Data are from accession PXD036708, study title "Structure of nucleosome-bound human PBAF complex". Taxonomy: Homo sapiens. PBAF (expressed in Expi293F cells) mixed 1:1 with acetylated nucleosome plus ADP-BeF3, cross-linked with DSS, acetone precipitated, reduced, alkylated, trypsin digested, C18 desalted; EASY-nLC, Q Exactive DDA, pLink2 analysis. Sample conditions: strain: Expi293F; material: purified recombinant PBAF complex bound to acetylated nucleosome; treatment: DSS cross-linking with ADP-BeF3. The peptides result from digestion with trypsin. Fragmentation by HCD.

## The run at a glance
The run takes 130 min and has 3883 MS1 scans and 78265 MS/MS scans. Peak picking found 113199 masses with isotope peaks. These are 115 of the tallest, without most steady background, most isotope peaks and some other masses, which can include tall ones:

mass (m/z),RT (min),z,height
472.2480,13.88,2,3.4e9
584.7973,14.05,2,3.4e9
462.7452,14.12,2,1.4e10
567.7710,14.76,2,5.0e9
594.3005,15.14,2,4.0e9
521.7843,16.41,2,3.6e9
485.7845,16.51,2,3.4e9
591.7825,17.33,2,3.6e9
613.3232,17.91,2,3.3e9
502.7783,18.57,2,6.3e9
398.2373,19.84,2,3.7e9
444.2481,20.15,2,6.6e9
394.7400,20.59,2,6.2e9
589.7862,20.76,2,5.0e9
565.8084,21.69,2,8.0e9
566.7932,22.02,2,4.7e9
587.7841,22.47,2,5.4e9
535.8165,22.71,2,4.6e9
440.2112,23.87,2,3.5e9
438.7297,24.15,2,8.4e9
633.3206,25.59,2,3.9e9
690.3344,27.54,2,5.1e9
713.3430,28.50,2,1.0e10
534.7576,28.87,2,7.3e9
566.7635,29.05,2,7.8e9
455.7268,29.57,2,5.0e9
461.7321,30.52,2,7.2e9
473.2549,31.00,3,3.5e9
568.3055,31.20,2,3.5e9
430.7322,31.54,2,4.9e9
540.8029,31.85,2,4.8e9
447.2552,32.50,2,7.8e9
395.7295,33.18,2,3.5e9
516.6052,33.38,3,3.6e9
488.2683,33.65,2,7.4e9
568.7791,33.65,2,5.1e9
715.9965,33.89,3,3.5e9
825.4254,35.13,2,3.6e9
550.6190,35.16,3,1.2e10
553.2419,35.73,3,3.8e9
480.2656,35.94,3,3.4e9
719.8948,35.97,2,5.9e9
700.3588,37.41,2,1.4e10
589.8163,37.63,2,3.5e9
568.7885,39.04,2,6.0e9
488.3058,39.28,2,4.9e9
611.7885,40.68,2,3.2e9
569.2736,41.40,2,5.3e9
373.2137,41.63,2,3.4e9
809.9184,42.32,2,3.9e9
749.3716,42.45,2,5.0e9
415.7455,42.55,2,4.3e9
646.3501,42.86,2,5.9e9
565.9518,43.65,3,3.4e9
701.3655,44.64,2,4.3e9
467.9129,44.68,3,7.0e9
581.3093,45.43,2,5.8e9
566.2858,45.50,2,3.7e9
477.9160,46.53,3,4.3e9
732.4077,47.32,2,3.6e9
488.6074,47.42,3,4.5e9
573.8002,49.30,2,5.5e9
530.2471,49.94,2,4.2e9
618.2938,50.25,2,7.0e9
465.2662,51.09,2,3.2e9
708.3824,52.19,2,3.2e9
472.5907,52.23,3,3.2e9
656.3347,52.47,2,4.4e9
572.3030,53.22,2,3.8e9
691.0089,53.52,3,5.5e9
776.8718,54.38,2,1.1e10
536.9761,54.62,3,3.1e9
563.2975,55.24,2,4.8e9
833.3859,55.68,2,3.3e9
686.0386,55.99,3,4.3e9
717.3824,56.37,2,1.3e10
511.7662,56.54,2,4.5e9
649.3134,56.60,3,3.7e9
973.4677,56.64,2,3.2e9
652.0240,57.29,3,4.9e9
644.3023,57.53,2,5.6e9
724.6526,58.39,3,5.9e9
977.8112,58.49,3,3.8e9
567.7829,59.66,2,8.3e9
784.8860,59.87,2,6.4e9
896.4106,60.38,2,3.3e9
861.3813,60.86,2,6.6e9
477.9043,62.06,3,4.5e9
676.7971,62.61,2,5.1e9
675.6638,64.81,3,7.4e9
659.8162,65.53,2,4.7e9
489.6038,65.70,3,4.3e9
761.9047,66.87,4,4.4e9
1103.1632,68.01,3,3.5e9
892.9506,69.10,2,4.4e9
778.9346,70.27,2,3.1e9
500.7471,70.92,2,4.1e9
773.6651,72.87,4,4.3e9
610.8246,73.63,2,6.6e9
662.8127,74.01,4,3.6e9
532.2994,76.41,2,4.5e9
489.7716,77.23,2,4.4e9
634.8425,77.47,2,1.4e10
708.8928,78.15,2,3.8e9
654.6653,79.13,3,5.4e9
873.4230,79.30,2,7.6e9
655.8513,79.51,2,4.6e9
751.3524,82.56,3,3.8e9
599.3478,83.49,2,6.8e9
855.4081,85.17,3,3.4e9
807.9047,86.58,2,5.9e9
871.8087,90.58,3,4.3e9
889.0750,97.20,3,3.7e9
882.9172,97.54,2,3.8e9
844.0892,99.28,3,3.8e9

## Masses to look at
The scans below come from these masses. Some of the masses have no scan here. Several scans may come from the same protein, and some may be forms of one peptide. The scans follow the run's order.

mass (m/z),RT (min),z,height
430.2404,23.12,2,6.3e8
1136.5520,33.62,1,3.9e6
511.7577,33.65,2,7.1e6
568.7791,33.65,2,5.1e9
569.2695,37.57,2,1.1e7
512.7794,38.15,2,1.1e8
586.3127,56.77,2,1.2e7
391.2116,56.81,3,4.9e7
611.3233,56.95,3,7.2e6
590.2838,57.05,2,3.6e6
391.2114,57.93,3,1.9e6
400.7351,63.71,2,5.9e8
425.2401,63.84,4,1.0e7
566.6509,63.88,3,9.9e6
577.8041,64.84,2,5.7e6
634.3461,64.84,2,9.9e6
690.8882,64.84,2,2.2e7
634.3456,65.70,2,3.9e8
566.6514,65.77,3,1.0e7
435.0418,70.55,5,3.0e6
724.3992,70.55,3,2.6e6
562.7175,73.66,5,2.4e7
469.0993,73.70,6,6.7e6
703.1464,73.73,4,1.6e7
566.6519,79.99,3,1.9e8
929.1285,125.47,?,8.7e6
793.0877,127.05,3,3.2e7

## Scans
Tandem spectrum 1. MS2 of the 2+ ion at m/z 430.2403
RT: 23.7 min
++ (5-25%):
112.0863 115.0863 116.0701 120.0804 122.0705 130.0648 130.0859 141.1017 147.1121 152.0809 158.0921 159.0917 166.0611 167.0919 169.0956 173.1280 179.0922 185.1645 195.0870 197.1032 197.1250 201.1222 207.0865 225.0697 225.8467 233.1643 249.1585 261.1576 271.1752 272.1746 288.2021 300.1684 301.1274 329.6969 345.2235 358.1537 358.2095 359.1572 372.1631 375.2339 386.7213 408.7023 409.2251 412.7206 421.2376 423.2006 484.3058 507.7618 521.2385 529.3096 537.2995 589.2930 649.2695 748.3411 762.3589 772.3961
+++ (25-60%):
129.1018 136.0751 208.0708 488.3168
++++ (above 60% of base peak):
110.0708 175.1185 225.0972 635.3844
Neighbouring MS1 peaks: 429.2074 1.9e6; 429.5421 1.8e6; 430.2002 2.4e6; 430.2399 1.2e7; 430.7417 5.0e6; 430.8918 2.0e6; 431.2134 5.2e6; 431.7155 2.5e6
Sequence: SHFISLR
Estimated confidence: firm
Protein: AT-rich interactive domain-containing protein 2 (ARID2, Q68CP9)
Assigned peaks:
- y5, 635.3844
- imm. H, 110.0708
- b2, 225.0972
- y1, 175.1185
- y4, 488.3168
- a2, 197.1032
- imm. F, 120.0804
- y1-NH3, 158.0921
- b3, 372.1631
- y6 2+, 386.7213
- y3, 375.2339
- int IS-CO, 173.1280
- y2, 288.2021
- int FI-CO, 233.1643
- int IS, 201.1222
- int FI, 261.1576
- prec-H2O 2+, 421.2376
- y3-NH3, 358.2095
- y2-NH3, 271.1752
- b2-H2O, 207.0865
- imm. R-NH3, 112.0863

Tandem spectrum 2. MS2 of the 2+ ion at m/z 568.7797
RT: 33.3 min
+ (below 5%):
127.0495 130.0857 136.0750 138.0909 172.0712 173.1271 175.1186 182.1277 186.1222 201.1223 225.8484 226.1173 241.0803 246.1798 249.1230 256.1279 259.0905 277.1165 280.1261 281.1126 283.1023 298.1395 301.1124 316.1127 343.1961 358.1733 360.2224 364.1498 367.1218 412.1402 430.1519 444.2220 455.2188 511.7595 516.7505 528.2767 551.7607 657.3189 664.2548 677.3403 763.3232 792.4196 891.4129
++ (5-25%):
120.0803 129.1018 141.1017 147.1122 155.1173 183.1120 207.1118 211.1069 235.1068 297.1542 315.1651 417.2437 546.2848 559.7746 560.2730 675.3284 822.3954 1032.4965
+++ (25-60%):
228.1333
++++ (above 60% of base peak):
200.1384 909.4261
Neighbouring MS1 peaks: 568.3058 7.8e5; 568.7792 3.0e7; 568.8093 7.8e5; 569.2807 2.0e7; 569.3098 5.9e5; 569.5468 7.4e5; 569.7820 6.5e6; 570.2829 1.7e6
Sequence: NLSFEEGNVK
Estimated confidence: firm
Protein: AT-rich interactive domain-containing protein 2 (ARID2, Q68CP9)
Assigned peaks:
- a2, 200.1384
- y8, 909.4261
- b2, 228.1333
- y7, 822.3954
- int LS-H2O, 183.1120
- y6, 675.3284
- int SF-CO, 207.1118
- imm. F, 120.0803
- y4, 417.2437
- y5, 546.2848
- y1-H2O, 129.1018
- b2-NH3, 211.1069
- y1, 147.1122
- prec-H2O 2+ isotope, 560.2730
- prec-H2O 2+, 559.7746
- b3-H2O, 297.1542
- int SF, 235.1068
- b3, 315.1651
- y2, 246.1798
- int GN, 172.0712
- y1-NH3, 130.0857
- int FE, 277.1165
- int EGN, 301.1124
- y8-H2O, 891.4129
- int EE-H2O, 241.0803
- y6-H2O, 657.3189
- int EGN-H2O, 283.1023
- y3, 360.2224
- int EE, 259.0905
- int FE-CO, 249.1230
- int SFE, 364.1498
- b4-H2O, 444.2220
- y9 2+, 511.7595
- y5-H2O, 528.2767
- int EEGN, 430.1519
- y3-NH3, 343.1961
- int LS-CO, 173.1271
- y8 2+, 455.2188
- int EEG, 316.1127
- b3-NH3, 298.1395
- int LS, 201.1223

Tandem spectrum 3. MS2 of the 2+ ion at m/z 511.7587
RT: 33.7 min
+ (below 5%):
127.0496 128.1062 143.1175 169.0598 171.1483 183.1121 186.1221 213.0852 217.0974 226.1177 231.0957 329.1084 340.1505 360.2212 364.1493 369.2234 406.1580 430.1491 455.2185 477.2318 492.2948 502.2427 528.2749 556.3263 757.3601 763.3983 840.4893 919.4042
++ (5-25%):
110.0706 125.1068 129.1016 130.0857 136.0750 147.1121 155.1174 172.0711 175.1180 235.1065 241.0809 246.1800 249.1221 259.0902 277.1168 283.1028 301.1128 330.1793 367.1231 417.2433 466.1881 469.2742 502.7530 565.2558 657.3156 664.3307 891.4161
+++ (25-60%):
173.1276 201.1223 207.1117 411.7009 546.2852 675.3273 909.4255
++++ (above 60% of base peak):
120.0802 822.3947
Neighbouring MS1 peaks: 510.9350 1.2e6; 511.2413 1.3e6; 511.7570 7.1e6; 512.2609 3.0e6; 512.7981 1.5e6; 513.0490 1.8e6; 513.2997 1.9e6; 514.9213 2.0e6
Against scan 2, this peptide measures about 114.04 Da lighter. The two peak together, so the shorter may have broken off the longer in the ion source. Shared peaks include that scan's y2, y3, y4, y5, y6, y7, y8 and y8 2+. Moved by the same mass: that scan's b3 to 201.1223 (b2 here).
Sequence: LSFEEGNVK
Estimated confidence: firm
Protein: AT-rich interactive domain-containing protein 2 (ARID2, Q68CP9)
Assigned peaks:
- imm. F, 120.0802
- y7, 822.3947
- y8, 909.4255
- b2, 201.1223
- a2, 173.1276
- y6, 675.3273
- y5, 546.2852
- int SF-CO, 207.1117
- y7 2+, 411.7009
- y4, 417.2433
- y1-H2O, 129.1016
- y1, 147.1121
- int FE-CO, 249.1221
- int FE, 277.1168
- int GN, 172.0711
- prec-H2O 2+, 502.7530
- b3-H2O, 330.1793
- y2, 246.1800
- int EE-H2O, 241.0809
- y1-NH3, 130.0857
- int SF, 235.1065
- int EGN, 301.1128
- y6-H2O, 657.3156
- int EE, 259.0902
- y8-H2O, 891.4161
- int EGN-H2O, 283.1028
- int EE-CO, 231.0957
- y5-H2O, 528.2749
- y8 2+, 455.2185
- y3, 360.2212
- int SFE, 364.1493
- b2-H2O, 183.1121
- int SF-H2O, 217.0974
- b4, 477.2318
- int FEE, 406.1580

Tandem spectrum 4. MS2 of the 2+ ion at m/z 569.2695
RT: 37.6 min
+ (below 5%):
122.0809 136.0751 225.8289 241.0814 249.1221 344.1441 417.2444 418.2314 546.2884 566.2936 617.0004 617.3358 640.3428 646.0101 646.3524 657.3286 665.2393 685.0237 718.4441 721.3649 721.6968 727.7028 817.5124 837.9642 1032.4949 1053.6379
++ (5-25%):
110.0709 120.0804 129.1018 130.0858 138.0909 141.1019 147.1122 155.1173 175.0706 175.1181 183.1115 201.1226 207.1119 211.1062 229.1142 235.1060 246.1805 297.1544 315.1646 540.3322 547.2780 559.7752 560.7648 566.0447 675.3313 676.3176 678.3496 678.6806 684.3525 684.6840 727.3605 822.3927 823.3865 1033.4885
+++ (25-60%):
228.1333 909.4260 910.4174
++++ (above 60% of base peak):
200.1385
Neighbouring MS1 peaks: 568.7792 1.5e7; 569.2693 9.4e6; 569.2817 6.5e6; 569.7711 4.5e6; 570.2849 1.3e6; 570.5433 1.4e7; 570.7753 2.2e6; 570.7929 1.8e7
Compared with scan 2, this peptide measures about 0.98 Da heavier. Shared peaks include scan 2's b2, b3, y1 and y2. Moved by the same mass: scan 2's y4 to 418.2314, y5 to 547.2780, y6 to 676.3176, y7 to 823.3865, y8 to 910.4174.
Sequence: NLSFEEGN(deam)VK
Estimated confidence: fair
Protein: AT-rich interactive domain-containing protein 2 (ARID2, Q68CP9), if the peptide is right
Assigned peaks:
- a2, 200.1385
- y8, 910.4174
- b2, 228.1333
- int LS, 201.1226
- int LS-H2O, 183.1115
- imm. F, 120.0804
- y1-H2O, 129.1018
- y1, 147.1122
- y7, 823.3865
- int SF-CO, 207.1119
- y2, 246.1805
- y6, 676.3176
- b2-NH3, 211.1062
- int SF, 235.1060
- y1-NH3, 130.0858
- b3-H2O, 297.1544
- b3, 315.1646
- prec-NH3 2+, 560.7648
- y5, 547.2780
- y4, 418.2314

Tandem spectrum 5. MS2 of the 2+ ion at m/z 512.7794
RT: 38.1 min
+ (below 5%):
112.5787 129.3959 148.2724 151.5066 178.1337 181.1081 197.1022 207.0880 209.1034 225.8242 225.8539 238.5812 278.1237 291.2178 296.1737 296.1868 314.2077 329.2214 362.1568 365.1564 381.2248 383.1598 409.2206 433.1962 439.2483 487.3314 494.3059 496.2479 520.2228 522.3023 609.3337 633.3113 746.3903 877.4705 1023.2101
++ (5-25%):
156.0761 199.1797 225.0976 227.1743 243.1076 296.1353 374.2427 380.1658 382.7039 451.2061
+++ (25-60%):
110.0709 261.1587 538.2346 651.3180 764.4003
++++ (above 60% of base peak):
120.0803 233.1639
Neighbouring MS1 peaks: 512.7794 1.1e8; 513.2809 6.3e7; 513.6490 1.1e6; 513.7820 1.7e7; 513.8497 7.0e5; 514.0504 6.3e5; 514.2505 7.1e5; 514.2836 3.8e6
Sequence: FLLLSAHSH
Estimated confidence: firm
Protein: AT-rich interactive domain-containing protein 2 (ARID2, Q68CP9)
Assigned peaks:
- imm. F, 120.0803
- a2, 233.1639
- b2, 261.1587
- y7, 764.4003
- imm. H, 110.0709
- y6, 651.3180
- y5, 538.2346
- y2-H2O, 225.0976
- y1, 156.0761
- y2, 243.1076
- b3, 374.2427
- int LL-CO, 199.1797
- y3, 380.1658
- int SAH, 296.1353
- y7 2+, 382.7039
- int LL, 227.1743
- y4, 451.2061
- y3-H2O, 362.1568
- y8 2+, 439.2483
- y5-H2O, 520.2228
- y7-H2O, 746.3903
- int SAH-H2O, 278.1237
- int AH-CO, 181.1081
- int LSAH, 409.2206
- y6-H2O, 633.3113
- y4-H2O, 433.1962
- int AH, 209.1034
- int LLS, 314.2077

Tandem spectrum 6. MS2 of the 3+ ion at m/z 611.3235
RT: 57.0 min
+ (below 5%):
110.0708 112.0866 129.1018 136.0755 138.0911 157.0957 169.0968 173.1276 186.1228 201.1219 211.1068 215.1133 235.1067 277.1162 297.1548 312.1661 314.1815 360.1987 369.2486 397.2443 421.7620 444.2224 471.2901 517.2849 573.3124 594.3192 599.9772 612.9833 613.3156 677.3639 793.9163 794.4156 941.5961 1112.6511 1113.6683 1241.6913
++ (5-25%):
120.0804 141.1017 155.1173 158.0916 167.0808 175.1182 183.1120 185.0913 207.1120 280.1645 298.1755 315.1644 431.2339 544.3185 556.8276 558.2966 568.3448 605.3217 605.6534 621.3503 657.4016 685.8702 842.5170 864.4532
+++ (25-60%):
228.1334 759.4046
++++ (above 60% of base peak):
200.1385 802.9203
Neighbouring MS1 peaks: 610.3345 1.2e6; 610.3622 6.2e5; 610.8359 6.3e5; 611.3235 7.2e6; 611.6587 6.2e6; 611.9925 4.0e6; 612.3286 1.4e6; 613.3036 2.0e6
Compared with scan 2, the neutral mass is about 695.40 Da heavier. The peaks in common include that scan's b2 and b3. Moved by the same mass, divided by the ion's charge: that scan's y1 to 842.5170 (y7 here), y4 to 1112.6511 (y10 here), y5 to 1241.6913 (y11 here), y8 2+ to 802.9203 (y14 2+ here).
Sequence: NLSFEEGNVK(cam)LLAANR
Estimated confidence: good
Protein: AT-rich interactive domain-containing protein 2 (ARID2, Q68CP9)
Assigned peaks:
- y14 2+, 802.9203
- a2, 200.1385
- b2, 228.1334
- y13 2+, 759.4046
- y12 2+, 685.8702
- imm. F, 120.0804
- prec-NH3 3+, 605.6534
- y6, 657.4016
- int SF-CO, 207.1120
- y1, 175.1182
- y5, 544.3185
- int LS-H2O, 183.1120
- y4, 431.2339
- prec-H2O 3+, 605.3217
- y7, 842.5170
- y11 2+, 621.3503
- y10 2+, 556.8276
- b3, 315.1644
- y1-NH3, 158.0916
- b2-NH3, 211.1068
- y14-H2O 2+ isotope, 794.4156
- int SF, 235.1067
- y3, 360.1987
- b3-H2O, 297.1548
- y10, 1112.6511
- y15 3+, 573.3124
- y14-H2O 2+, 793.9163
- int LLAA, 369.2486
- int LS, 201.1219
- y12-NH3 2+, 677.3639
- y7 2+, 421.7620
- y11, 1241.6913
- imm. R-NH3, 112.0866
- b4-H2O, 444.2224
- int LS-CO, 173.1276
- int FE, 277.1162

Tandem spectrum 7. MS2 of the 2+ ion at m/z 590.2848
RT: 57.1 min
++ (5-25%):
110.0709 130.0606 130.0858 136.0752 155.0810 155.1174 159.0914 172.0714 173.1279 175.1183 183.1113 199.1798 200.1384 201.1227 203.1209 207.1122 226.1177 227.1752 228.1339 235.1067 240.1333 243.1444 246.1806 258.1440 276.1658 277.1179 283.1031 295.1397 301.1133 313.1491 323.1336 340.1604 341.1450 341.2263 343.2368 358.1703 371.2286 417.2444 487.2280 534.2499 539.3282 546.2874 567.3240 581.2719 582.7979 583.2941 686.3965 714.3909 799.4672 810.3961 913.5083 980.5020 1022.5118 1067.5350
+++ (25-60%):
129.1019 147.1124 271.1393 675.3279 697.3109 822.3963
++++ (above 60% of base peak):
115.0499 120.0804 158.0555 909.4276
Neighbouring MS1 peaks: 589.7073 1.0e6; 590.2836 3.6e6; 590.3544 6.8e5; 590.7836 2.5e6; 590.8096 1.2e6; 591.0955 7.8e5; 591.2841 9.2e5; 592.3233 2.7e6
Compared with scan 2, this peptide measures about 43.01 Da heavier. Shared peaks include scan 2's y1, y2, y4, y5, y6, y7 and y8. Shifted by that mass: that scan's b2 to 271.1393, b3 to 358.1703.
Sequence: (carb)-NLSFEEGNVK
Estimated confidence: good
Protein: AT-rich interactive domain-containing protein 2 (ARID2, Q68CP9)
Assigned peaks:
- b1, 158.0555
- imm. F, 120.0804
- y8, 909.4276
- y7, 822.3963
- b2, 271.1393
- y1-H2O, 129.1019
- y1, 147.1124
- y6, 675.3279
- y9, 1022.5118
- int LS-H2O, 183.1113
- y4, 417.2444
- int LS, 201.1227
- y5, 546.2874
- int SF-CO, 207.1122
- y1-NH3, 130.0858
- int LS-CO, 173.1279
- b3-H2O, 340.1604
- int GN, 172.0714
- a1, 130.0606
- b3, 358.1703
- a2, 243.1444
- y2, 246.1806
- b3-NH3, 341.1450
- int SF, 235.1067
- int FE, 277.1179
- b4-H2O, 487.2280
- int EGN, 301.1133
- int EGN-H2O, 283.1031

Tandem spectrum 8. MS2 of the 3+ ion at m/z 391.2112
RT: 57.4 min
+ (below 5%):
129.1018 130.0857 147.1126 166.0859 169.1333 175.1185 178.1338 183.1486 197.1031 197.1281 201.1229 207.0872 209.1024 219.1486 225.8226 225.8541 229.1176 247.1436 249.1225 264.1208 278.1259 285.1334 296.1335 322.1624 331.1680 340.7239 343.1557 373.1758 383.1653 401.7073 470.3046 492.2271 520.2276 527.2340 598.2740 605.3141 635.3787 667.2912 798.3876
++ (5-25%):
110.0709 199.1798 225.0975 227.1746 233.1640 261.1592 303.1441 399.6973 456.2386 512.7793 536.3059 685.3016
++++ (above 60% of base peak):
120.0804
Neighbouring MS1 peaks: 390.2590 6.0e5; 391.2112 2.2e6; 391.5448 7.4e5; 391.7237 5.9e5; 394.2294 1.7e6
Compared with scan 5, this peptide measures about 147.07 Da heavier. Shared peaks include scan 5's b2. Moved by the same mass: scan 5's y1 to 303.1441 (y2 here), y3 to 527.2340 (y4 here), y4 to 598.2740 (y5 here), y5 to 685.3016 (y6 here), y6 to 798.3876 (y7 here).
Sequence: FLLLSAHSHF
Estimated confidence: firm
Protein: AT-rich interactive domain-containing protein 2 (ARID2, Q68CP9)
Assigned peaks:
- imm. F, 120.0804
- a2, 233.1640
- y8 2+, 456.2386
- int LL-CO, 199.1798
- imm. H, 110.0709
- y6, 685.3016
- int LL, 227.1746
- b2, 261.1592
- int HS, 225.0975
- y7 2+, 399.6973
- y2, 303.1441
- y9 2+, 512.7793
- y7, 798.3876
- int SAH, 296.1335
- y6 2+, 343.1557
- y4, 527.2340
- y1, 166.0859
- int SAH-H2O, 278.1259
- int LS, 201.1229
- y5, 598.2740
- int SAHS, 383.1653
- y2-H2O, 285.1334
- int HS-H2O, 207.0872
- y6-H2O, 667.2912
- int AH, 209.1024
- y4 2+, 264.1208
- int HS-CO, 197.1031

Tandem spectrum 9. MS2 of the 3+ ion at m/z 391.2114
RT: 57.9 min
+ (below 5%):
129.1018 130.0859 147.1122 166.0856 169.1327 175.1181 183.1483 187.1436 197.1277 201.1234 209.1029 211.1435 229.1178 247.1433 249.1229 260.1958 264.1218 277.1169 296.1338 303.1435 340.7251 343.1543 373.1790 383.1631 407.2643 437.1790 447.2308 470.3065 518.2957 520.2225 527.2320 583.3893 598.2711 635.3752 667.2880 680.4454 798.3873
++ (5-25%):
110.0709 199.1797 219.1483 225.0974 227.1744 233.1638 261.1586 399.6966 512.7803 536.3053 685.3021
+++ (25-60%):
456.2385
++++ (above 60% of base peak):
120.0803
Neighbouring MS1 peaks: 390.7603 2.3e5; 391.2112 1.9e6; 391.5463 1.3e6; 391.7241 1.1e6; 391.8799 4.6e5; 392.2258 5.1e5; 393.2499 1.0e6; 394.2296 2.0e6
The same precursor as scan 8. The peaks in common include scan 8's y4 2+, y5, y6, y6 2+, y7, y7 2+, y8 2+ and y9 2+.
Sequence: FLLLSAHSHF
Estimated confidence: firm
Protein: AT-rich interactive domain-containing protein 2 (ARID2, Q68CP9)
Assigned peaks:
- imm. F, 120.0803
- y8 2+, 456.2385
- a2, 233.1638
- int LL-CO, 199.1797
- y6, 685.3021
- imm. H, 110.0709
- int LL, 227.1744
- b2, 261.1586
- y9 2+, 512.7803
- y7 2+, 399.6966
- int HS, 225.0974
- y7, 798.3873
- y2, 303.1435
- y6 2+, 343.1543
- y1, 166.0856
- y4, 527.2320
- int SAH, 296.1338
- int SAHS, 383.1631
- y8-H2O 2+, 447.2308
- y5, 598.2711
- int LS, 201.1234
- y6-H2O, 667.2880
- int AH, 209.1029
- y4 2+, 264.1218

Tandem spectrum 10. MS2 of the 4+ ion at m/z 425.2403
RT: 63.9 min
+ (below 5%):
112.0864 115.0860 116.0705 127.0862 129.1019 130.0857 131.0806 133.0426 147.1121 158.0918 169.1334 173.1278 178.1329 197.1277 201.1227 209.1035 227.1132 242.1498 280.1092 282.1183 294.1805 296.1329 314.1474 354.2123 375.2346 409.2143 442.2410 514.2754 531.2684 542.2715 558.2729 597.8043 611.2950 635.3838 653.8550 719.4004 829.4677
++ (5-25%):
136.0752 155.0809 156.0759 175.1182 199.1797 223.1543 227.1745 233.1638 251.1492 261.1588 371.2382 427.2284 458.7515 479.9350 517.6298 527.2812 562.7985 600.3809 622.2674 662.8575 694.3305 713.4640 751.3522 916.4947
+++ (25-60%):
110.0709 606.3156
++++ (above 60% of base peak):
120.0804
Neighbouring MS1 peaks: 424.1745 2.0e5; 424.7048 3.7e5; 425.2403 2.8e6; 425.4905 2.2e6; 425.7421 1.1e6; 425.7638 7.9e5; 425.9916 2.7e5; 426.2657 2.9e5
Relative to scan 9, this peptide measures about 526.32 Da heavier. The peaks in common include scan 9's b2. Shifted by that mass, divided by the ion's charge: that scan's y2 to 829.4677 (y6 here), y4 2+ to 527.2812 (y8 2+ here), y6 2+ to 606.3156 (y10 2+ here), y7 2+ to 662.8575 (y11 2+ here), y8 2+ to 719.4004 (y12 2+ here).
Sequence: FLLLSAHSH(cam)FISLR
Estimated confidence: good
Protein: AT-rich interactive domain-containing protein 2 (ARID2, Q68CP9)
Assigned peaks:
- imm. F, 120.0804
- imm. H, 110.0709
- y10 2+, 606.3156
- y12 3+, 479.9350
- int LL-CO, 199.1797
- a2, 233.1638
- y1, 175.1182
- y11 2+, 662.8575
- y8 2+, 527.2812
- int LL, 227.1745
- y13 3+, 517.6298
- y7, 916.4947
- b2, 261.1588
- y9 2+, 562.7985
- y7 2+, 458.7515
- y1-NH3, 158.0918
- y11 3+, 442.2410
- int LS-CO, 173.1278
- int SH(cam), 282.1183
- y3, 375.2346
- y12 2+, 719.4004
- int LS, 201.1227
- y6, 829.4677
- y11-H2O 2+, 653.8550
- int SAH, 296.1329
- int SH(cam)FI, 542.2715
- imm. R-NH3, 112.0864
- y10-NH3 2+, 597.8043
- y5, 635.3838
- int AH, 209.1035

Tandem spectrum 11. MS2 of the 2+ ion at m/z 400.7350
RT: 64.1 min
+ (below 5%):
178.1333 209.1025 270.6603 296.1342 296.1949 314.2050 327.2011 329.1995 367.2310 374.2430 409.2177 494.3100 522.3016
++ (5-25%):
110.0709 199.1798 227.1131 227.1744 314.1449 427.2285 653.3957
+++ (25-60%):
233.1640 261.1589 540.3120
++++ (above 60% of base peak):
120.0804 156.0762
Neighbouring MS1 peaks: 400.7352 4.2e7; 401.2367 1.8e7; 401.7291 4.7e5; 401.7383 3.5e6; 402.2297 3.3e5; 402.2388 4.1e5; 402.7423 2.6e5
Relative to scan 5, the neutral mass is about 224.09 Da lighter. The peaks in common include that scan's b2, b3 and y1. Moved by the same mass, divided by the ion's charge: that scan's y4 to 227.1131 (y2 here), y5 to 314.1449 (y3 here), y6 to 427.2285 (y4 here), y7 to 540.3120 (y5 here), y7 2+ to 270.6603 (y5 2+ here).
Sequence: FLLLSAH
Estimated confidence: firm
Protein: AT-rich interactive domain-containing protein 2 (ARID2, Q68CP9)
Assigned peaks:
- imm. F, 120.0804
- y1, 156.0762
- a2, 233.1640
- y5, 540.3120
- b2, 261.1589
- imm. H, 110.0709
- y3, 314.1449
- y4, 427.2285
- y2, 227.1131
- int LL-CO, 199.1798
- int LL, 227.1744
- y6, 653.3957
- b3, 374.2430
- y2-H2O, 209.1025
- int LLS-H2O, 296.1949
- int LLS, 314.2050
- y3-H2O, 296.1342
- y5-H2O, 522.3016
- y4-H2O, 409.2177
- y6 2+, 327.2011
- y5 2+, 270.6603

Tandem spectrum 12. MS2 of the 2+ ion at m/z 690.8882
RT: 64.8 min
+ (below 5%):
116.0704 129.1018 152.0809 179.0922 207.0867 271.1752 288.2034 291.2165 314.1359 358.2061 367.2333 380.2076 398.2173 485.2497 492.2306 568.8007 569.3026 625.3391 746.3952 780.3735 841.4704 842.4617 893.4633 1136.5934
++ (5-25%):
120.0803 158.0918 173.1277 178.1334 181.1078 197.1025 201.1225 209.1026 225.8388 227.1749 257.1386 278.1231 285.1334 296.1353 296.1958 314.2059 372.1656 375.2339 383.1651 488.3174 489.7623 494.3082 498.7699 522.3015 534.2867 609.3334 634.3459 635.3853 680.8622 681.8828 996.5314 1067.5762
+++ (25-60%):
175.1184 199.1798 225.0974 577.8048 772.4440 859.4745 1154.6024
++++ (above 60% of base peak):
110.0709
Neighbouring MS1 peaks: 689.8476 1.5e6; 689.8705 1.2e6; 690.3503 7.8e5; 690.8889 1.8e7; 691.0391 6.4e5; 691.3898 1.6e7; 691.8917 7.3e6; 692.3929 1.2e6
Relative to scan 10, the neutral mass is about 317.17 Da lighter. The peaks in common include that scan's y1, y3 and y5.
Sequence: LLSAHSHFISLR
Estimated confidence: firm
Protein: AT-rich interactive domain-containing protein 2 (ARID2, Q68CP9)
Assigned peaks:
- imm. H, 110.0709
- y7, 859.4745
- a2, 199.1798
- int HS, 225.0974
- y6, 772.4440
- y1, 175.1184
- y10 2+, 577.8048
- y10, 1154.6024
- y8, 996.5314
- y5, 635.3853
- prec-H2O 2+, 681.8828
- y8 2+, 498.7699
- b2, 227.1749
- int SHF, 372.1656
- y3, 375.2339
- int SAH, 296.1353
- y4, 488.3174
- b3-H2O, 296.1958
- int HF, 285.1334
- y11 2+, 634.3459
- int AH, 209.1026
- b3, 314.2059
- b5, 522.3015
- a5, 494.3082
- int LS, 201.1225
- y8-H2O 2+, 489.7623
- y1-NH3, 158.0918
- int LS-CO, 173.1277
- imm. F, 120.0803
- y9 2+, 534.2867
- y9, 1067.5762
- int SAH-H2O, 278.1231
- int HF-CO, 257.1386
- b6, 609.3334
- int AH-CO, 181.1078
- int HS-CO, 197.1025
- int SAHS, 383.1651
- int HS-H2O, 207.0867
- y7-H2O, 841.4704
- y10-H2O 2+ isotope, 569.3026
- y2, 288.2034
- y3-NH3, 358.2061
- b4-H2O, 367.2333
- y10-H2O 2+, 568.8007
- y11-H2O 2+, 625.3391
- int SHFI, 485.2497
- b8, 893.4633
- y2-NH3, 271.1752
- b7, 746.3952
- y10-H2O, 1136.5934
- int HFI, 398.2173

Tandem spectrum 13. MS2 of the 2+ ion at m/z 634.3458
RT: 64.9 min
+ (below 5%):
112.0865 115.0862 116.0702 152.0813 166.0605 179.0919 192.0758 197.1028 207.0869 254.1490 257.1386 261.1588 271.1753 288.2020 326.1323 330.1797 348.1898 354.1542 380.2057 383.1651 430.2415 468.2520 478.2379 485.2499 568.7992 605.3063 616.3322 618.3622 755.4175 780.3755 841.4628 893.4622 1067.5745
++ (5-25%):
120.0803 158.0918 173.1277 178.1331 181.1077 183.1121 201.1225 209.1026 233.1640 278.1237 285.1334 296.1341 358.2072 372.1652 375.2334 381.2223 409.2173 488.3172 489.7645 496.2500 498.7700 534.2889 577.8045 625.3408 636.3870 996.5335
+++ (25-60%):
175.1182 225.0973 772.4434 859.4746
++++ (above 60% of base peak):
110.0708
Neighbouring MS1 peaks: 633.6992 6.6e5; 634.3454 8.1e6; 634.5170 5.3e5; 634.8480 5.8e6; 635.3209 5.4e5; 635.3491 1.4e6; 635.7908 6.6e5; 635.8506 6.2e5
Relative to scan 12, the neutral mass is about 113.08 Da lighter. The two peak together, so the shorter may have broken off the longer in the ion source. The peaks in common include that scan's y4, y6, y7, y8, y8 2+, y9, y9 2+ and y10 2+. Moved by the same mass: scan 12's b3 to 201.1225 (b2 here), b5 to 409.2173 (b4 here), b6 to 496.2500 (b5 here), b8 to 780.3755 (b7 here).
Sequence: LSAHSHFISLR
Estimated confidence: firm
Protein: AT-rich interactive domain-containing protein 2 (ARID2, Q68CP9)
Assigned peaks:
- imm. H, 110.0708
- y7, 859.4746
- y6, 772.4434
- y1, 175.1182
- int HS, 225.0973
- prec-H2O 2+, 625.3408
- y8 2+, 498.7700
- a2, 173.1277
- int SHF, 372.1652
- b2, 201.1225
- y3, 375.2334
- int AH, 209.1026
- y4, 488.3172
- y10 2+, 577.8045
- a4, 381.2223
- y9 2+, 534.2889
- imm. F, 120.0803
- y8-H2O 2+, 489.7645
- b2-H2O, 183.1121
- int AH-CO, 181.1077
- y8, 996.5335
- y1-NH3, 158.0918
- int HF, 285.1334
- int SAH, 296.1341
- b4, 409.2173
- int FI-CO, 233.1640
- b5, 496.2500
- y3-NH3, 358.2072
- int SAH-H2O, 278.1237
- int HF-CO, 257.1386
- int HS-CO, 197.1028
- int HS-H2O, 207.0869
- y7-H2O, 841.4628
- y2-NH3, 271.1753
- b7, 780.3755
- y9, 1067.5745
- int FI, 261.1588
- y10-H2O 2+, 568.7992
- int FIS, 348.1898
- y2, 288.2020
- b5-H2O, 478.2379
- imm. R-NH3, 112.0865
- b3-H2O, 254.1490
- int SHFI, 485.2499
- int FIS-H2O, 330.1797
- y7 2+, 430.2415
- int SAHS, 383.1651
- y5-NH3, 618.3622
- int SHF-H2O, 354.1542
- y6-NH3, 755.4175
- b8, 893.4622
- a5, 468.2520

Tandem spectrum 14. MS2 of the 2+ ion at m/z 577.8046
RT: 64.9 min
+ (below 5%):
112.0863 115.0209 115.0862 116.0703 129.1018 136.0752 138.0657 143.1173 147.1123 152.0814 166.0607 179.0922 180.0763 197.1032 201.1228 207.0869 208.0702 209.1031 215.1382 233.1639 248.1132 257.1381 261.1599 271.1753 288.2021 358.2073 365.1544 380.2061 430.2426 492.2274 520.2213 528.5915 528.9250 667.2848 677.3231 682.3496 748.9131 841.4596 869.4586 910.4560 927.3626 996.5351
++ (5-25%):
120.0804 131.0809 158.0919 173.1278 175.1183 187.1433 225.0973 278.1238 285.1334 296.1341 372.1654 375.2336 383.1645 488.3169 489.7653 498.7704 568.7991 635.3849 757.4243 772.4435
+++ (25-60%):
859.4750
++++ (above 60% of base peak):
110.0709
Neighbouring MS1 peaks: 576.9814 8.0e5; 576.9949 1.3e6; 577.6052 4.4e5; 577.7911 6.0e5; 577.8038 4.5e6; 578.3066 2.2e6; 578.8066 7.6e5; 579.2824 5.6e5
Relative to scan 13, this peptide measures about 113.08 Da lighter. The two peak together, so the shorter may have broken off the longer in the ion source. The peaks in common include scan 13's y2, y3, y4, y6, y7, y7 2+, y8 and y8 2+. Shifted by that mass: scan 13's b4 to 296.1341 (b3 here), b5 to 383.1645 (b4 here).
Sequence: SAHSHFISLR
Estimated confidence: firm
Protein: AT-rich interactive domain-containing protein 2 (ARID2, Q68CP9)
Assigned peaks:
- imm. H, 110.0709
- y7, 859.4750
- int HS, 225.0973
- y6, 772.4435
- y1, 175.1183
- y5, 635.3849
- b3, 296.1341
- imm. F, 120.0804
- y8 2+, 498.7704
- b3-H2O, 278.1238
- prec-H2O 2+, 568.7991
- int SHF, 372.1654
- y4, 488.3169
- y8-H2O 2+, 489.7653
- a2, 131.0809
- y3, 375.2336
- y1-NH3, 158.0919
- b4, 383.1645
- int IS-CO, 173.1278
- int HF, 285.1334
- int FI-CO, 233.1639
- int HS-CO, 197.1032
- int HS-H2O, 207.0869
- int HF-CO, 257.1381
- int IS, 201.1228
- int AH, 209.1031
- y8, 996.5351
- imm. R-NH3, 112.0863
- y7-H2O, 841.4596
- y3-NH3, 358.2073
- int FI, 261.1599
- a5, 492.2274
- y7 2+, 430.2426
- y2-NH3, 271.1753
- y2, 288.2021
- b5, 520.2213
- b4-H2O, 365.1544

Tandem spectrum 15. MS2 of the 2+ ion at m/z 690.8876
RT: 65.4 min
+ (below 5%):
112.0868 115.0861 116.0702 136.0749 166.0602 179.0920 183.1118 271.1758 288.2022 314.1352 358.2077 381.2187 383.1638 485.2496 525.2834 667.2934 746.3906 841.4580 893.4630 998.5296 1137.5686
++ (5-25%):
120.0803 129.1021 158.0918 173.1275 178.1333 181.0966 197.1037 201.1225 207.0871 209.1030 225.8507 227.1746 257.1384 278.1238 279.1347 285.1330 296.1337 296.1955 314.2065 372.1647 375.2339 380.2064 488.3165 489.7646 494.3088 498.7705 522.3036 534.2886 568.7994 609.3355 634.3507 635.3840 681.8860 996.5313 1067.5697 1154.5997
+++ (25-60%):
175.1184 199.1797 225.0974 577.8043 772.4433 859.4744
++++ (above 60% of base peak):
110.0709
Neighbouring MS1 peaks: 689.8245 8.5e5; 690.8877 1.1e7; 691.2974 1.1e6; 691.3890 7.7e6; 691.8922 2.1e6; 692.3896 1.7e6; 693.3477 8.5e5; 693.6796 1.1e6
Same precursor as scan 12. Shared peaks include scan 12's y7, y8, y8 2+, y9, y9 2+, y10, y10 2+ and y11 2+.
Sequence: LLSAHSHFISLR
Estimated confidence: firm
Protein: AT-rich interactive domain-containing protein 2 (ARID2, Q68CP9)
Assigned peaks:
- imm. H, 110.0709
- y7, 859.4744
- a2, 199.1797
- int HS, 225.0974
- y6, 772.4433
- y1, 175.1184
- y10 2+, 577.8043
- y10, 1154.5997
- y5, 635.3840
- b2, 227.1746
- y8, 996.5313
- y8 2+, 498.7705
- int SHF, 372.1647
- prec-H2O 2+, 681.8860
- y3, 375.2339
- int SAH, 296.1337
- y4, 488.3165
- b3-H2O, 296.1955
- y11 2+, 634.3507
- int LS-CO, 173.1275
- y8-H2O 2+, 489.7646
- b3, 314.2065
- int HF, 285.1330
- imm. F, 120.0803
- int LS, 201.1225
- int SAH-H2O, 278.1238
- int HF-CO, 257.1384
- y9, 1067.5697
- int AH, 209.1030
- a5, 494.3088
- y1-NH3, 158.0918
- y9 2+, 534.2886
- b5, 522.3036
- b6, 609.3355
- y10-H2O 2+, 568.7994
- int HS-CO, 197.1037
- int HS-H2O, 207.0871
- y7-H2O, 841.4580
- b8, 893.4630
- y3-NH3, 358.2077
- b7, 746.3906
- int SAHS, 383.1638
- imm. R-NH3, 112.0868
- y2, 288.2022
- y2-NH3, 271.1758
- int SHFI, 485.2496
- int LS-H2O, 183.1118
- y9-H2O 2+, 525.2834
- y10-NH3, 1137.5686

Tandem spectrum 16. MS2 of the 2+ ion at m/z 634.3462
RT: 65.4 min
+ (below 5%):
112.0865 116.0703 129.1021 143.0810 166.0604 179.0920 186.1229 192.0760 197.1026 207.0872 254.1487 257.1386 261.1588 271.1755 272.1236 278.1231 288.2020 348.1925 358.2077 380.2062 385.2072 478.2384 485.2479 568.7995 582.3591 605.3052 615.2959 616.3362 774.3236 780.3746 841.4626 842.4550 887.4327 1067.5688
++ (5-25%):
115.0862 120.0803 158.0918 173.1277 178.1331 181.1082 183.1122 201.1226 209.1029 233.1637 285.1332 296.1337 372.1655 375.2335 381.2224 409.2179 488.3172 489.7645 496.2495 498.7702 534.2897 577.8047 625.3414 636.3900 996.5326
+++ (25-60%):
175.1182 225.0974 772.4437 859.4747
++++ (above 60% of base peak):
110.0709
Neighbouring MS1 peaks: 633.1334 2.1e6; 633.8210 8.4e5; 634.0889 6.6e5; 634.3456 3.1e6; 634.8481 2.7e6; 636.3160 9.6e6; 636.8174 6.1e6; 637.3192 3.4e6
Same precursor as scan 13. Recurring here: that scan's y4, y6, y7, y8, y8 2+, y9, y9 2+ and y10 2+.
Sequence: LSAHSHFISLR
Estimated confidence: firm
Protein: AT-rich interactive domain-containing protein 2 (ARID2, Q68CP9)
Assigned peaks:
- imm. H, 110.0709
- y7, 859.4747
- y1, 175.1182
- y6, 772.4437
- int HS, 225.0974
- prec-H2O 2+, 625.3414
- a2, 173.1277
- y8 2+, 498.7702
- int SHF, 372.1655
- imm. F, 120.0803
- b2, 201.1226
- y10 2+, 577.8047
- y4, 488.3172
- a4, 381.2224
- y3, 375.2335
- y1-NH3, 158.0918
- int AH, 209.1029
- int AH-CO, 181.1082
- b2-H2O, 183.1122
- y8-H2O 2+, 489.7645
- y9 2+, 534.2897
- int HF, 285.1332
- int FI-CO, 233.1637
- y8, 996.5326
- int SAH, 296.1337
- b4, 409.2179
- b5, 496.2495
- int SAH-H2O, 278.1231
- y3-NH3, 358.2077
- int HF-CO, 257.1386
- int HS-CO, 197.1026
- int HS-H2O, 207.0872
- int FI, 261.1588
- y2-NH3, 271.1755
- y7-H2O, 841.4626
- y2, 288.2020
- y10-H2O 2+, 568.7995
- int FIS, 348.1925
- y7-NH3, 842.4550
- imm. R-NH3, 112.0865
- b7, 780.3746
- y9, 1067.5688
- b3-H2O, 254.1487
- int SHFI, 485.2479
- b5-H2O, 478.2384
- b6-H2O, 615.2959

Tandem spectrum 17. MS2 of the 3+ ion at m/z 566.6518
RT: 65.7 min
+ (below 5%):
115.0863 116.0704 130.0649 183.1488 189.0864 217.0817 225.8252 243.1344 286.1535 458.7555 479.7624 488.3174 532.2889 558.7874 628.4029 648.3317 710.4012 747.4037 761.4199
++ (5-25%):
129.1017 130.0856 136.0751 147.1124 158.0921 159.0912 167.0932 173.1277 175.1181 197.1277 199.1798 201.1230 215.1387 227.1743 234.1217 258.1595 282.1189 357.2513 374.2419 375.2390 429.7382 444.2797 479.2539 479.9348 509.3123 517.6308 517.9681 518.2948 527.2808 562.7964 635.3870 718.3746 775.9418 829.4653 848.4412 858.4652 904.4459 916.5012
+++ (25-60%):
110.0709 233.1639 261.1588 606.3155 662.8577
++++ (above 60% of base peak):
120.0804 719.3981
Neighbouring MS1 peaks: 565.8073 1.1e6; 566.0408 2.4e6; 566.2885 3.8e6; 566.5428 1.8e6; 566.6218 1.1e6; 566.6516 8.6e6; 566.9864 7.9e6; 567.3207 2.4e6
Same neutral mass as scan 10, at another charge, but 2 min later. Recurring here: that scan's y7 2+, y8 2+, y9 2+, y10 2+, y11 2+, y12 2+, y12 3+ and y13 3+.
Sequence: FLLLSAHSH(cam)FISLR
Estimated confidence: good
Protein: AT-rich interactive domain-containing protein 2 (ARID2, Q68CP9)
Assigned peaks:
- y12 2+, 719.3981
- imm. F, 120.0804
- a2, 233.1639
- y11 2+, 662.8577
- b2, 261.1588
- y10 2+, 606.3155
- imm. H, 110.0709
- y1, 175.1181
- y12 3+, 479.9348
- int LL-CO, 199.1798
- b3, 374.2419
- y7, 916.5012
- int LL, 227.1743
- y9 2+, 562.7964
- y8 2+, 527.2808
- int LS, 201.1230
- y5, 635.3870
- y13 2+, 775.9418
- y1-NH3, 158.0921
- int LS-CO, 173.1277
- y6, 829.4653
- y13 3+ isotope, 517.9681
- int SH(cam), 282.1189
- y13 3+, 517.6308
- y4, 488.3174
- b9 2+, 532.2889
- y12-H2O 2+, 710.4012
- y7 2+, 458.7555

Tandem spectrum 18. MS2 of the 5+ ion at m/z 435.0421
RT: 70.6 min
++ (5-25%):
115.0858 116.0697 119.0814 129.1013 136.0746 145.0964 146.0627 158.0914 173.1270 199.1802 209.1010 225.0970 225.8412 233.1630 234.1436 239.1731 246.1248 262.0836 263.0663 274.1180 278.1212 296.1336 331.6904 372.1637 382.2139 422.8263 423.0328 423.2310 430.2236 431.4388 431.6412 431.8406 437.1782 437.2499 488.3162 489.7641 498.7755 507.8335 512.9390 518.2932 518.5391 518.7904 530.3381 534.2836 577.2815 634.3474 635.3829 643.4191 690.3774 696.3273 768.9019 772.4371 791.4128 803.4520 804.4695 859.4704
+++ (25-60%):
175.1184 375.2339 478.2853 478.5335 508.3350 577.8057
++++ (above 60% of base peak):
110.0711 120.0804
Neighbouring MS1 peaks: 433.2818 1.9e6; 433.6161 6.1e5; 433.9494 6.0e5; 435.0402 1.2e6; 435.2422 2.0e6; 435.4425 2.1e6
Against scan 17, this peptide measures about 473.24 Da heavier. Shared peaks include scan 17's y1, y4 and y5. Moved by the same mass, divided by the ion's charge: that scan's b9 2+ to 768.9019 (b13 2+ here).
Sequence: TC(cam)LRFLLLSAHSHFISLR
Estimated confidence: firm
Protein: AT-rich interactive domain-containing protein 2 (ARID2, Q68CP9)
Assigned peaks:
- imm. F, 120.0804
- imm. H, 110.0711
- y3, 375.2339
- y1, 175.1184
- y10 2+, 577.8057
- y7, 859.4704
- y11 2+, 634.3474
- y5, 635.3829
- y4, 488.3162
- int HS, 225.0970
- prec-NH3 5+, 431.6412
- y8 2+, 498.7755
- y6, 772.4371
- int C(cam)LR, 430.2236
- int LRFL, 530.3381
- b2, 262.0836
- y1-NH3, 158.0914
- prec-H2O 5+, 431.4388
- int C(cam)L-CO, 246.1248
- y9 2+, 534.2836
- b6, 791.4128
- b13 2+, 768.9019
- int SAH, 296.1336
- int C(cam)L, 274.1180
- int SHF, 372.1637
- b13 3+, 512.9390
- int AH, 209.1010
- y11 3+, 423.2310
- y8-H2O 2+, 489.7641
- int SAH-H2O, 278.1212
- prec-NH3 5+ isotope, 431.8406

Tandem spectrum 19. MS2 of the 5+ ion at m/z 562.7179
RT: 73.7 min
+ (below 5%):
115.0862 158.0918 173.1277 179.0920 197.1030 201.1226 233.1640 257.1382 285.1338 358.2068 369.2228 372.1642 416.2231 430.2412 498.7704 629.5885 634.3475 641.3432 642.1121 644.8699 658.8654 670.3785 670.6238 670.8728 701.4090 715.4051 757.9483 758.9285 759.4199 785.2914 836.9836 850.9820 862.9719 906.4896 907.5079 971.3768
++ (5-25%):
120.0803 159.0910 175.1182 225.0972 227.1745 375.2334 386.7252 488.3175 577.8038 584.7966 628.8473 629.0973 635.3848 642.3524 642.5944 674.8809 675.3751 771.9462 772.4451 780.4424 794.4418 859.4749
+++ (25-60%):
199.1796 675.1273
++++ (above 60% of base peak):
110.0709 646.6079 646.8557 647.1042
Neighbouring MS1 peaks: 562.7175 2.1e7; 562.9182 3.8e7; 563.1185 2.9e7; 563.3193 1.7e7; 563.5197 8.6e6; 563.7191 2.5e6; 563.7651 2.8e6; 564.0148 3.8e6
Relative to scan 18, this peptide measures about 638.38 Da heavier. Recurring here: scan 18's y3, y4, y5, y6, y7, y8 2+, y10 2+ and y11 2+.
Sequence: LLAANRTC(cam)LRFLLLSAHSHFISLR
Estimated confidence: firm
Protein: AT-rich interactive domain-containing protein 2 (ARID2, Q68CP9)
Assigned peaks:
- imm. H, 110.0709
- a2, 199.1796
- y5, 635.3848
- b2, 227.1745
- y6, 772.4451
- imm. F, 120.0803
- y1, 175.1182
- y4, 488.3175
- y7, 859.4749
- y3, 375.2334
- b13 2+, 771.9462
- y6 2+, 386.7252
- y10 2+, 577.8038
- b12 2+, 715.4051
- y7 2+, 430.2412
- b11 2+, 658.8654
- y1-NH3, 158.0918
- y8 2+, 498.7704
- y11 2+, 634.3475
- int SHF, 372.1642
- y3-NH3, 358.2068

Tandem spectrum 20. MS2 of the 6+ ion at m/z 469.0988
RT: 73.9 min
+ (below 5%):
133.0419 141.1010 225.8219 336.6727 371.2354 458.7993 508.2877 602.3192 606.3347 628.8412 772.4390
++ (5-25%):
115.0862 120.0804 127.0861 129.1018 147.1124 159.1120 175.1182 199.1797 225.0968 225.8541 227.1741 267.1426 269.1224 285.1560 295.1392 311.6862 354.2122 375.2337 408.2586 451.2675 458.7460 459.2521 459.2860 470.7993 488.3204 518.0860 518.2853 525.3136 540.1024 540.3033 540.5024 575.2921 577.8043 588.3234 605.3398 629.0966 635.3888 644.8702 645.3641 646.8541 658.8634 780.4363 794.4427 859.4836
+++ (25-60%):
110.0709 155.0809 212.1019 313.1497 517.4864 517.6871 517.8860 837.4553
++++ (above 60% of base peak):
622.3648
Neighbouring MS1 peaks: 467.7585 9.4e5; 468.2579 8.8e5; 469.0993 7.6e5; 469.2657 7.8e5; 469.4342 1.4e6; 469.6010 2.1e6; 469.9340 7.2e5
The same neutral mass as scan 19, at another charge and at about the same time. Recurring here: scan 19's b11 2+, y1, y3, y4, y5, y6, y7 and y10 2+.
Sequence: LLAANRTC(cam)LRFLLLSAHSHFISLR
Estimated confidence: good
Protein: AT-rich interactive domain-containing protein 2 (ARID2, Q68CP9)
Assigned peaks:
- b6-NH3, 622.3648
- imm. H, 110.0709
- y1, 175.1182
- a2, 199.1797
- imm. F, 120.0804
- y3, 375.2337
- b11 2+, 658.8634
- b2, 227.1741
- y10 2+, 577.8043
- b6-NH3 2+, 311.6862
- y4, 488.3204
- y5, 635.3888
- y7, 859.4836
- y6, 772.4390
- imm. C(cam), 133.0419

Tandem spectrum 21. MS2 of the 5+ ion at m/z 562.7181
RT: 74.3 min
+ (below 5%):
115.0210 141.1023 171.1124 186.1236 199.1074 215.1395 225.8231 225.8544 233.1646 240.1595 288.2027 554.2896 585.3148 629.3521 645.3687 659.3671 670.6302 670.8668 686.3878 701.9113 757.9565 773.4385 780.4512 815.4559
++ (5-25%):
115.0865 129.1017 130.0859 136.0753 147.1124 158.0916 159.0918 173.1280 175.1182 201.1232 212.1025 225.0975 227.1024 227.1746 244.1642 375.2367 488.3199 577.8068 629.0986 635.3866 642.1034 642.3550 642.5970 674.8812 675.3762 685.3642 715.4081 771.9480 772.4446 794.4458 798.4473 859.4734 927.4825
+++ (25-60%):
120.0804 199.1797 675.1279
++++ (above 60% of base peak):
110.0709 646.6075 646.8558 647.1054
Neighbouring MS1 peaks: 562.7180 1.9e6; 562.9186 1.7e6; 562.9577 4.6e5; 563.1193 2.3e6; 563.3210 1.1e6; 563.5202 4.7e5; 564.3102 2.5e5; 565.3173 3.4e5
Same precursor as scan 19. Shared peaks include that scan's b13 2+, y1, y3, y4, y5, y6, y7 and y10 2+.
Sequence: LLAANRTC(cam)LRFLLLSAHSHFISLR
Estimated confidence: good
Protein: AT-rich interactive domain-containing protein 2 (ARID2, Q68CP9)
Assigned peaks:
- imm. H, 110.0709
- imm. F, 120.0804
- a2, 199.1797
- y1, 175.1182
- y5, 635.3866
- b2, 227.1746
- y6, 772.4446
- y7, 859.4734
- y4, 488.3199
- y1-NH3, 158.0916
- y10 2+, 577.8068
- y3, 375.2367
- b13 2+, 771.9480
- b12 2+, 715.4081
- y2, 288.2027

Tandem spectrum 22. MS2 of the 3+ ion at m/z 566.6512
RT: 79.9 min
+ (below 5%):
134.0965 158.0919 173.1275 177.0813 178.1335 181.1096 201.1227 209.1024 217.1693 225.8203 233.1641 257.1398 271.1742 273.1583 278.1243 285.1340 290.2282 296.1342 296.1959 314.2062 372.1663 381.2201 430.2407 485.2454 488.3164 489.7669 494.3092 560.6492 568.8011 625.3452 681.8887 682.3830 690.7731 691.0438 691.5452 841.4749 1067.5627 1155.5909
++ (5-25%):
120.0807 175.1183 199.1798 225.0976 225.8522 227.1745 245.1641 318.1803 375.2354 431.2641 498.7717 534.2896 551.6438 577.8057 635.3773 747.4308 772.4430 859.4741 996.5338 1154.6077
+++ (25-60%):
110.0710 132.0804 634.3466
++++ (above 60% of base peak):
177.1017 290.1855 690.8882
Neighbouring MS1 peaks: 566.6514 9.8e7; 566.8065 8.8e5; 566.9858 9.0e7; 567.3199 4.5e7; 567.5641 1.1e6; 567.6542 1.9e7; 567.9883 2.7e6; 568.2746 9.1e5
Compared with scan 12, the neutral mass is about 317.17 Da heavier. Shared peaks include scan 12's y7, y8, y8 2+, y9, y9 2+, y10, y10 2+ and y11 2+.
Sequence: (cam)-FLLLSAHSHFISLR
Estimated confidence: good
Protein: AT-rich interactive domain-containing protein 2 (ARID2, Q68CP9)
Assigned peaks:
- a1, 177.1017
- y12 2+, 690.8882
- a2, 290.1855
- imm. H, 110.0710
- y11 2+, 634.3466
- b2, 318.1803
- y10 2+, 577.8057
- y7, 859.4741
- int LL-CO, 199.1798
- y13 2+, 747.4308
- y6, 772.4430
- y8 2+, 498.7717
- imm. F, 120.0807
- y1, 175.1183
- y8, 996.5338
- int HS, 225.0976
- int LL, 227.1745
- b3, 431.2641
- y9 2+, 534.2896
- y10, 1154.6077
- y3, 375.2354
- y4, 488.3164
- int SHF, 372.1663
- y12-H2O 2+, 681.8887
- int HF, 285.1340
- y7 2+, 430.2407
- y11-H2O 2+, 625.3452
- prec-H2O 3+, 560.6492
- int LS-CO, 173.1275
- int SAH, 296.1342
- y8-H2O 2+, 489.7669
- y10-H2O 2+, 568.8011
- int AH, 209.1024
- y9, 1067.5627
- int SAH-H2O, 278.1243
- int LLS-H2O, 296.1959
- int HF-CO, 257.1398
- int LLS, 314.2062
- int AH-CO, 181.1096
- int LS, 201.1227
- y2-NH3, 271.1742
- y1-NH3, 158.0919
- int SHFI, 485.2454

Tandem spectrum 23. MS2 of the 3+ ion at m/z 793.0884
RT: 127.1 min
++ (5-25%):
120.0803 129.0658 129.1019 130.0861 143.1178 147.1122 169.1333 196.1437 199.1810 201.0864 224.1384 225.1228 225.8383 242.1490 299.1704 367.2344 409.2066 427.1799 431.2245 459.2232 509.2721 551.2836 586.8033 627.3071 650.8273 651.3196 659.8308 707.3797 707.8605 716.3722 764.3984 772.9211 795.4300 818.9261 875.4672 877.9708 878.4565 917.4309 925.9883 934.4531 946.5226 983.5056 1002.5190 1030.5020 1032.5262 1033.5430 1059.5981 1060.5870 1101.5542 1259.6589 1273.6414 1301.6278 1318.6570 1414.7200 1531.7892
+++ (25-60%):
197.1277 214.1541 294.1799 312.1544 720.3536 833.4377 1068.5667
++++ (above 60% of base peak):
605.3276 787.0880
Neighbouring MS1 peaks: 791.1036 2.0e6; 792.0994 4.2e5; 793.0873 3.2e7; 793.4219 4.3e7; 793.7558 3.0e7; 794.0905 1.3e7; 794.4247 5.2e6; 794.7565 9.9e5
Sequence: none found

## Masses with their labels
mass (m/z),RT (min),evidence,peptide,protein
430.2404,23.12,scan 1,SHFISLR,ARID2
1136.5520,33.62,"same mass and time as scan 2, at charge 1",NLSFEEGNVK,ARID2
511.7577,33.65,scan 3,LSFEEGNVK,ARID2
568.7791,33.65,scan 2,NLSFEEGNVK,ARID2
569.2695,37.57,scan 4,NLSFEEGN(deam)VK (uncertain),"ARID2, if the peptide is right"
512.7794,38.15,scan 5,FLLLSAHSH,ARID2
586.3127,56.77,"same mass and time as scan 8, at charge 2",FLLLSAHSHF,ARID2
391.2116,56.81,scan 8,FLLLSAHSHF,ARID2
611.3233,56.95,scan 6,NLSFEEGNVK(cam)LLAANR,ARID2
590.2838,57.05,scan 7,(carb)-NLSFEEGNVK,ARID2
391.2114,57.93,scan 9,FLLLSAHSHF,ARID2
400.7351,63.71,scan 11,FLLLSAH,ARID2
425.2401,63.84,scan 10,FLLLSAHSH(cam)FISLR,ARID2
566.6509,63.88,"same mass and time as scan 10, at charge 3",FLLLSAHSH(cam)FISLR,ARID2
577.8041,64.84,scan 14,SAHSHFISLR,ARID2
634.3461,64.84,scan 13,LSAHSHFISLR,ARID2
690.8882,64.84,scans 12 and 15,LLSAHSHFISLR,ARID2
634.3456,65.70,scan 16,LSAHSHFISLR,ARID2
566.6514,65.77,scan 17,FLLLSAHSH(cam)FISLR,ARID2
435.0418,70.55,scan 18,TC(cam)LRFLLLSAHSHFISLR,ARID2
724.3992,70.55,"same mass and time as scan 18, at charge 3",TC(cam)LRFLLLSAHSHFISLR,ARID2
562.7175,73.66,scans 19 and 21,LLAANRTC(cam)LRFLLLSAHSHFISLR,ARID2
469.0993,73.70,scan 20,LLAANRTC(cam)LRFLLLSAHSHFISLR,ARID2
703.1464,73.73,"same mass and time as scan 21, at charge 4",LLAANRTC(cam)LRFLLLSAHSHFISLR,ARID2
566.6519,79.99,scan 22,(cam)-FLLLSAHSHFISLR,ARID2
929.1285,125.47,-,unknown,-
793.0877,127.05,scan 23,unknown,-

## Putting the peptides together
- Scans 1, 2, 3, 5, 6, 7, 8, 9, 10, 11, 12, 13, 14, 15, 16, 17, 18, 19, 20, 21 and 22: 13 peptides of AT-rich interactive domain-containing protein 2 (ARID2, Q68CP9). These scans cover residues 295-328 of its 1835 residues. Scan 4 may belong here too.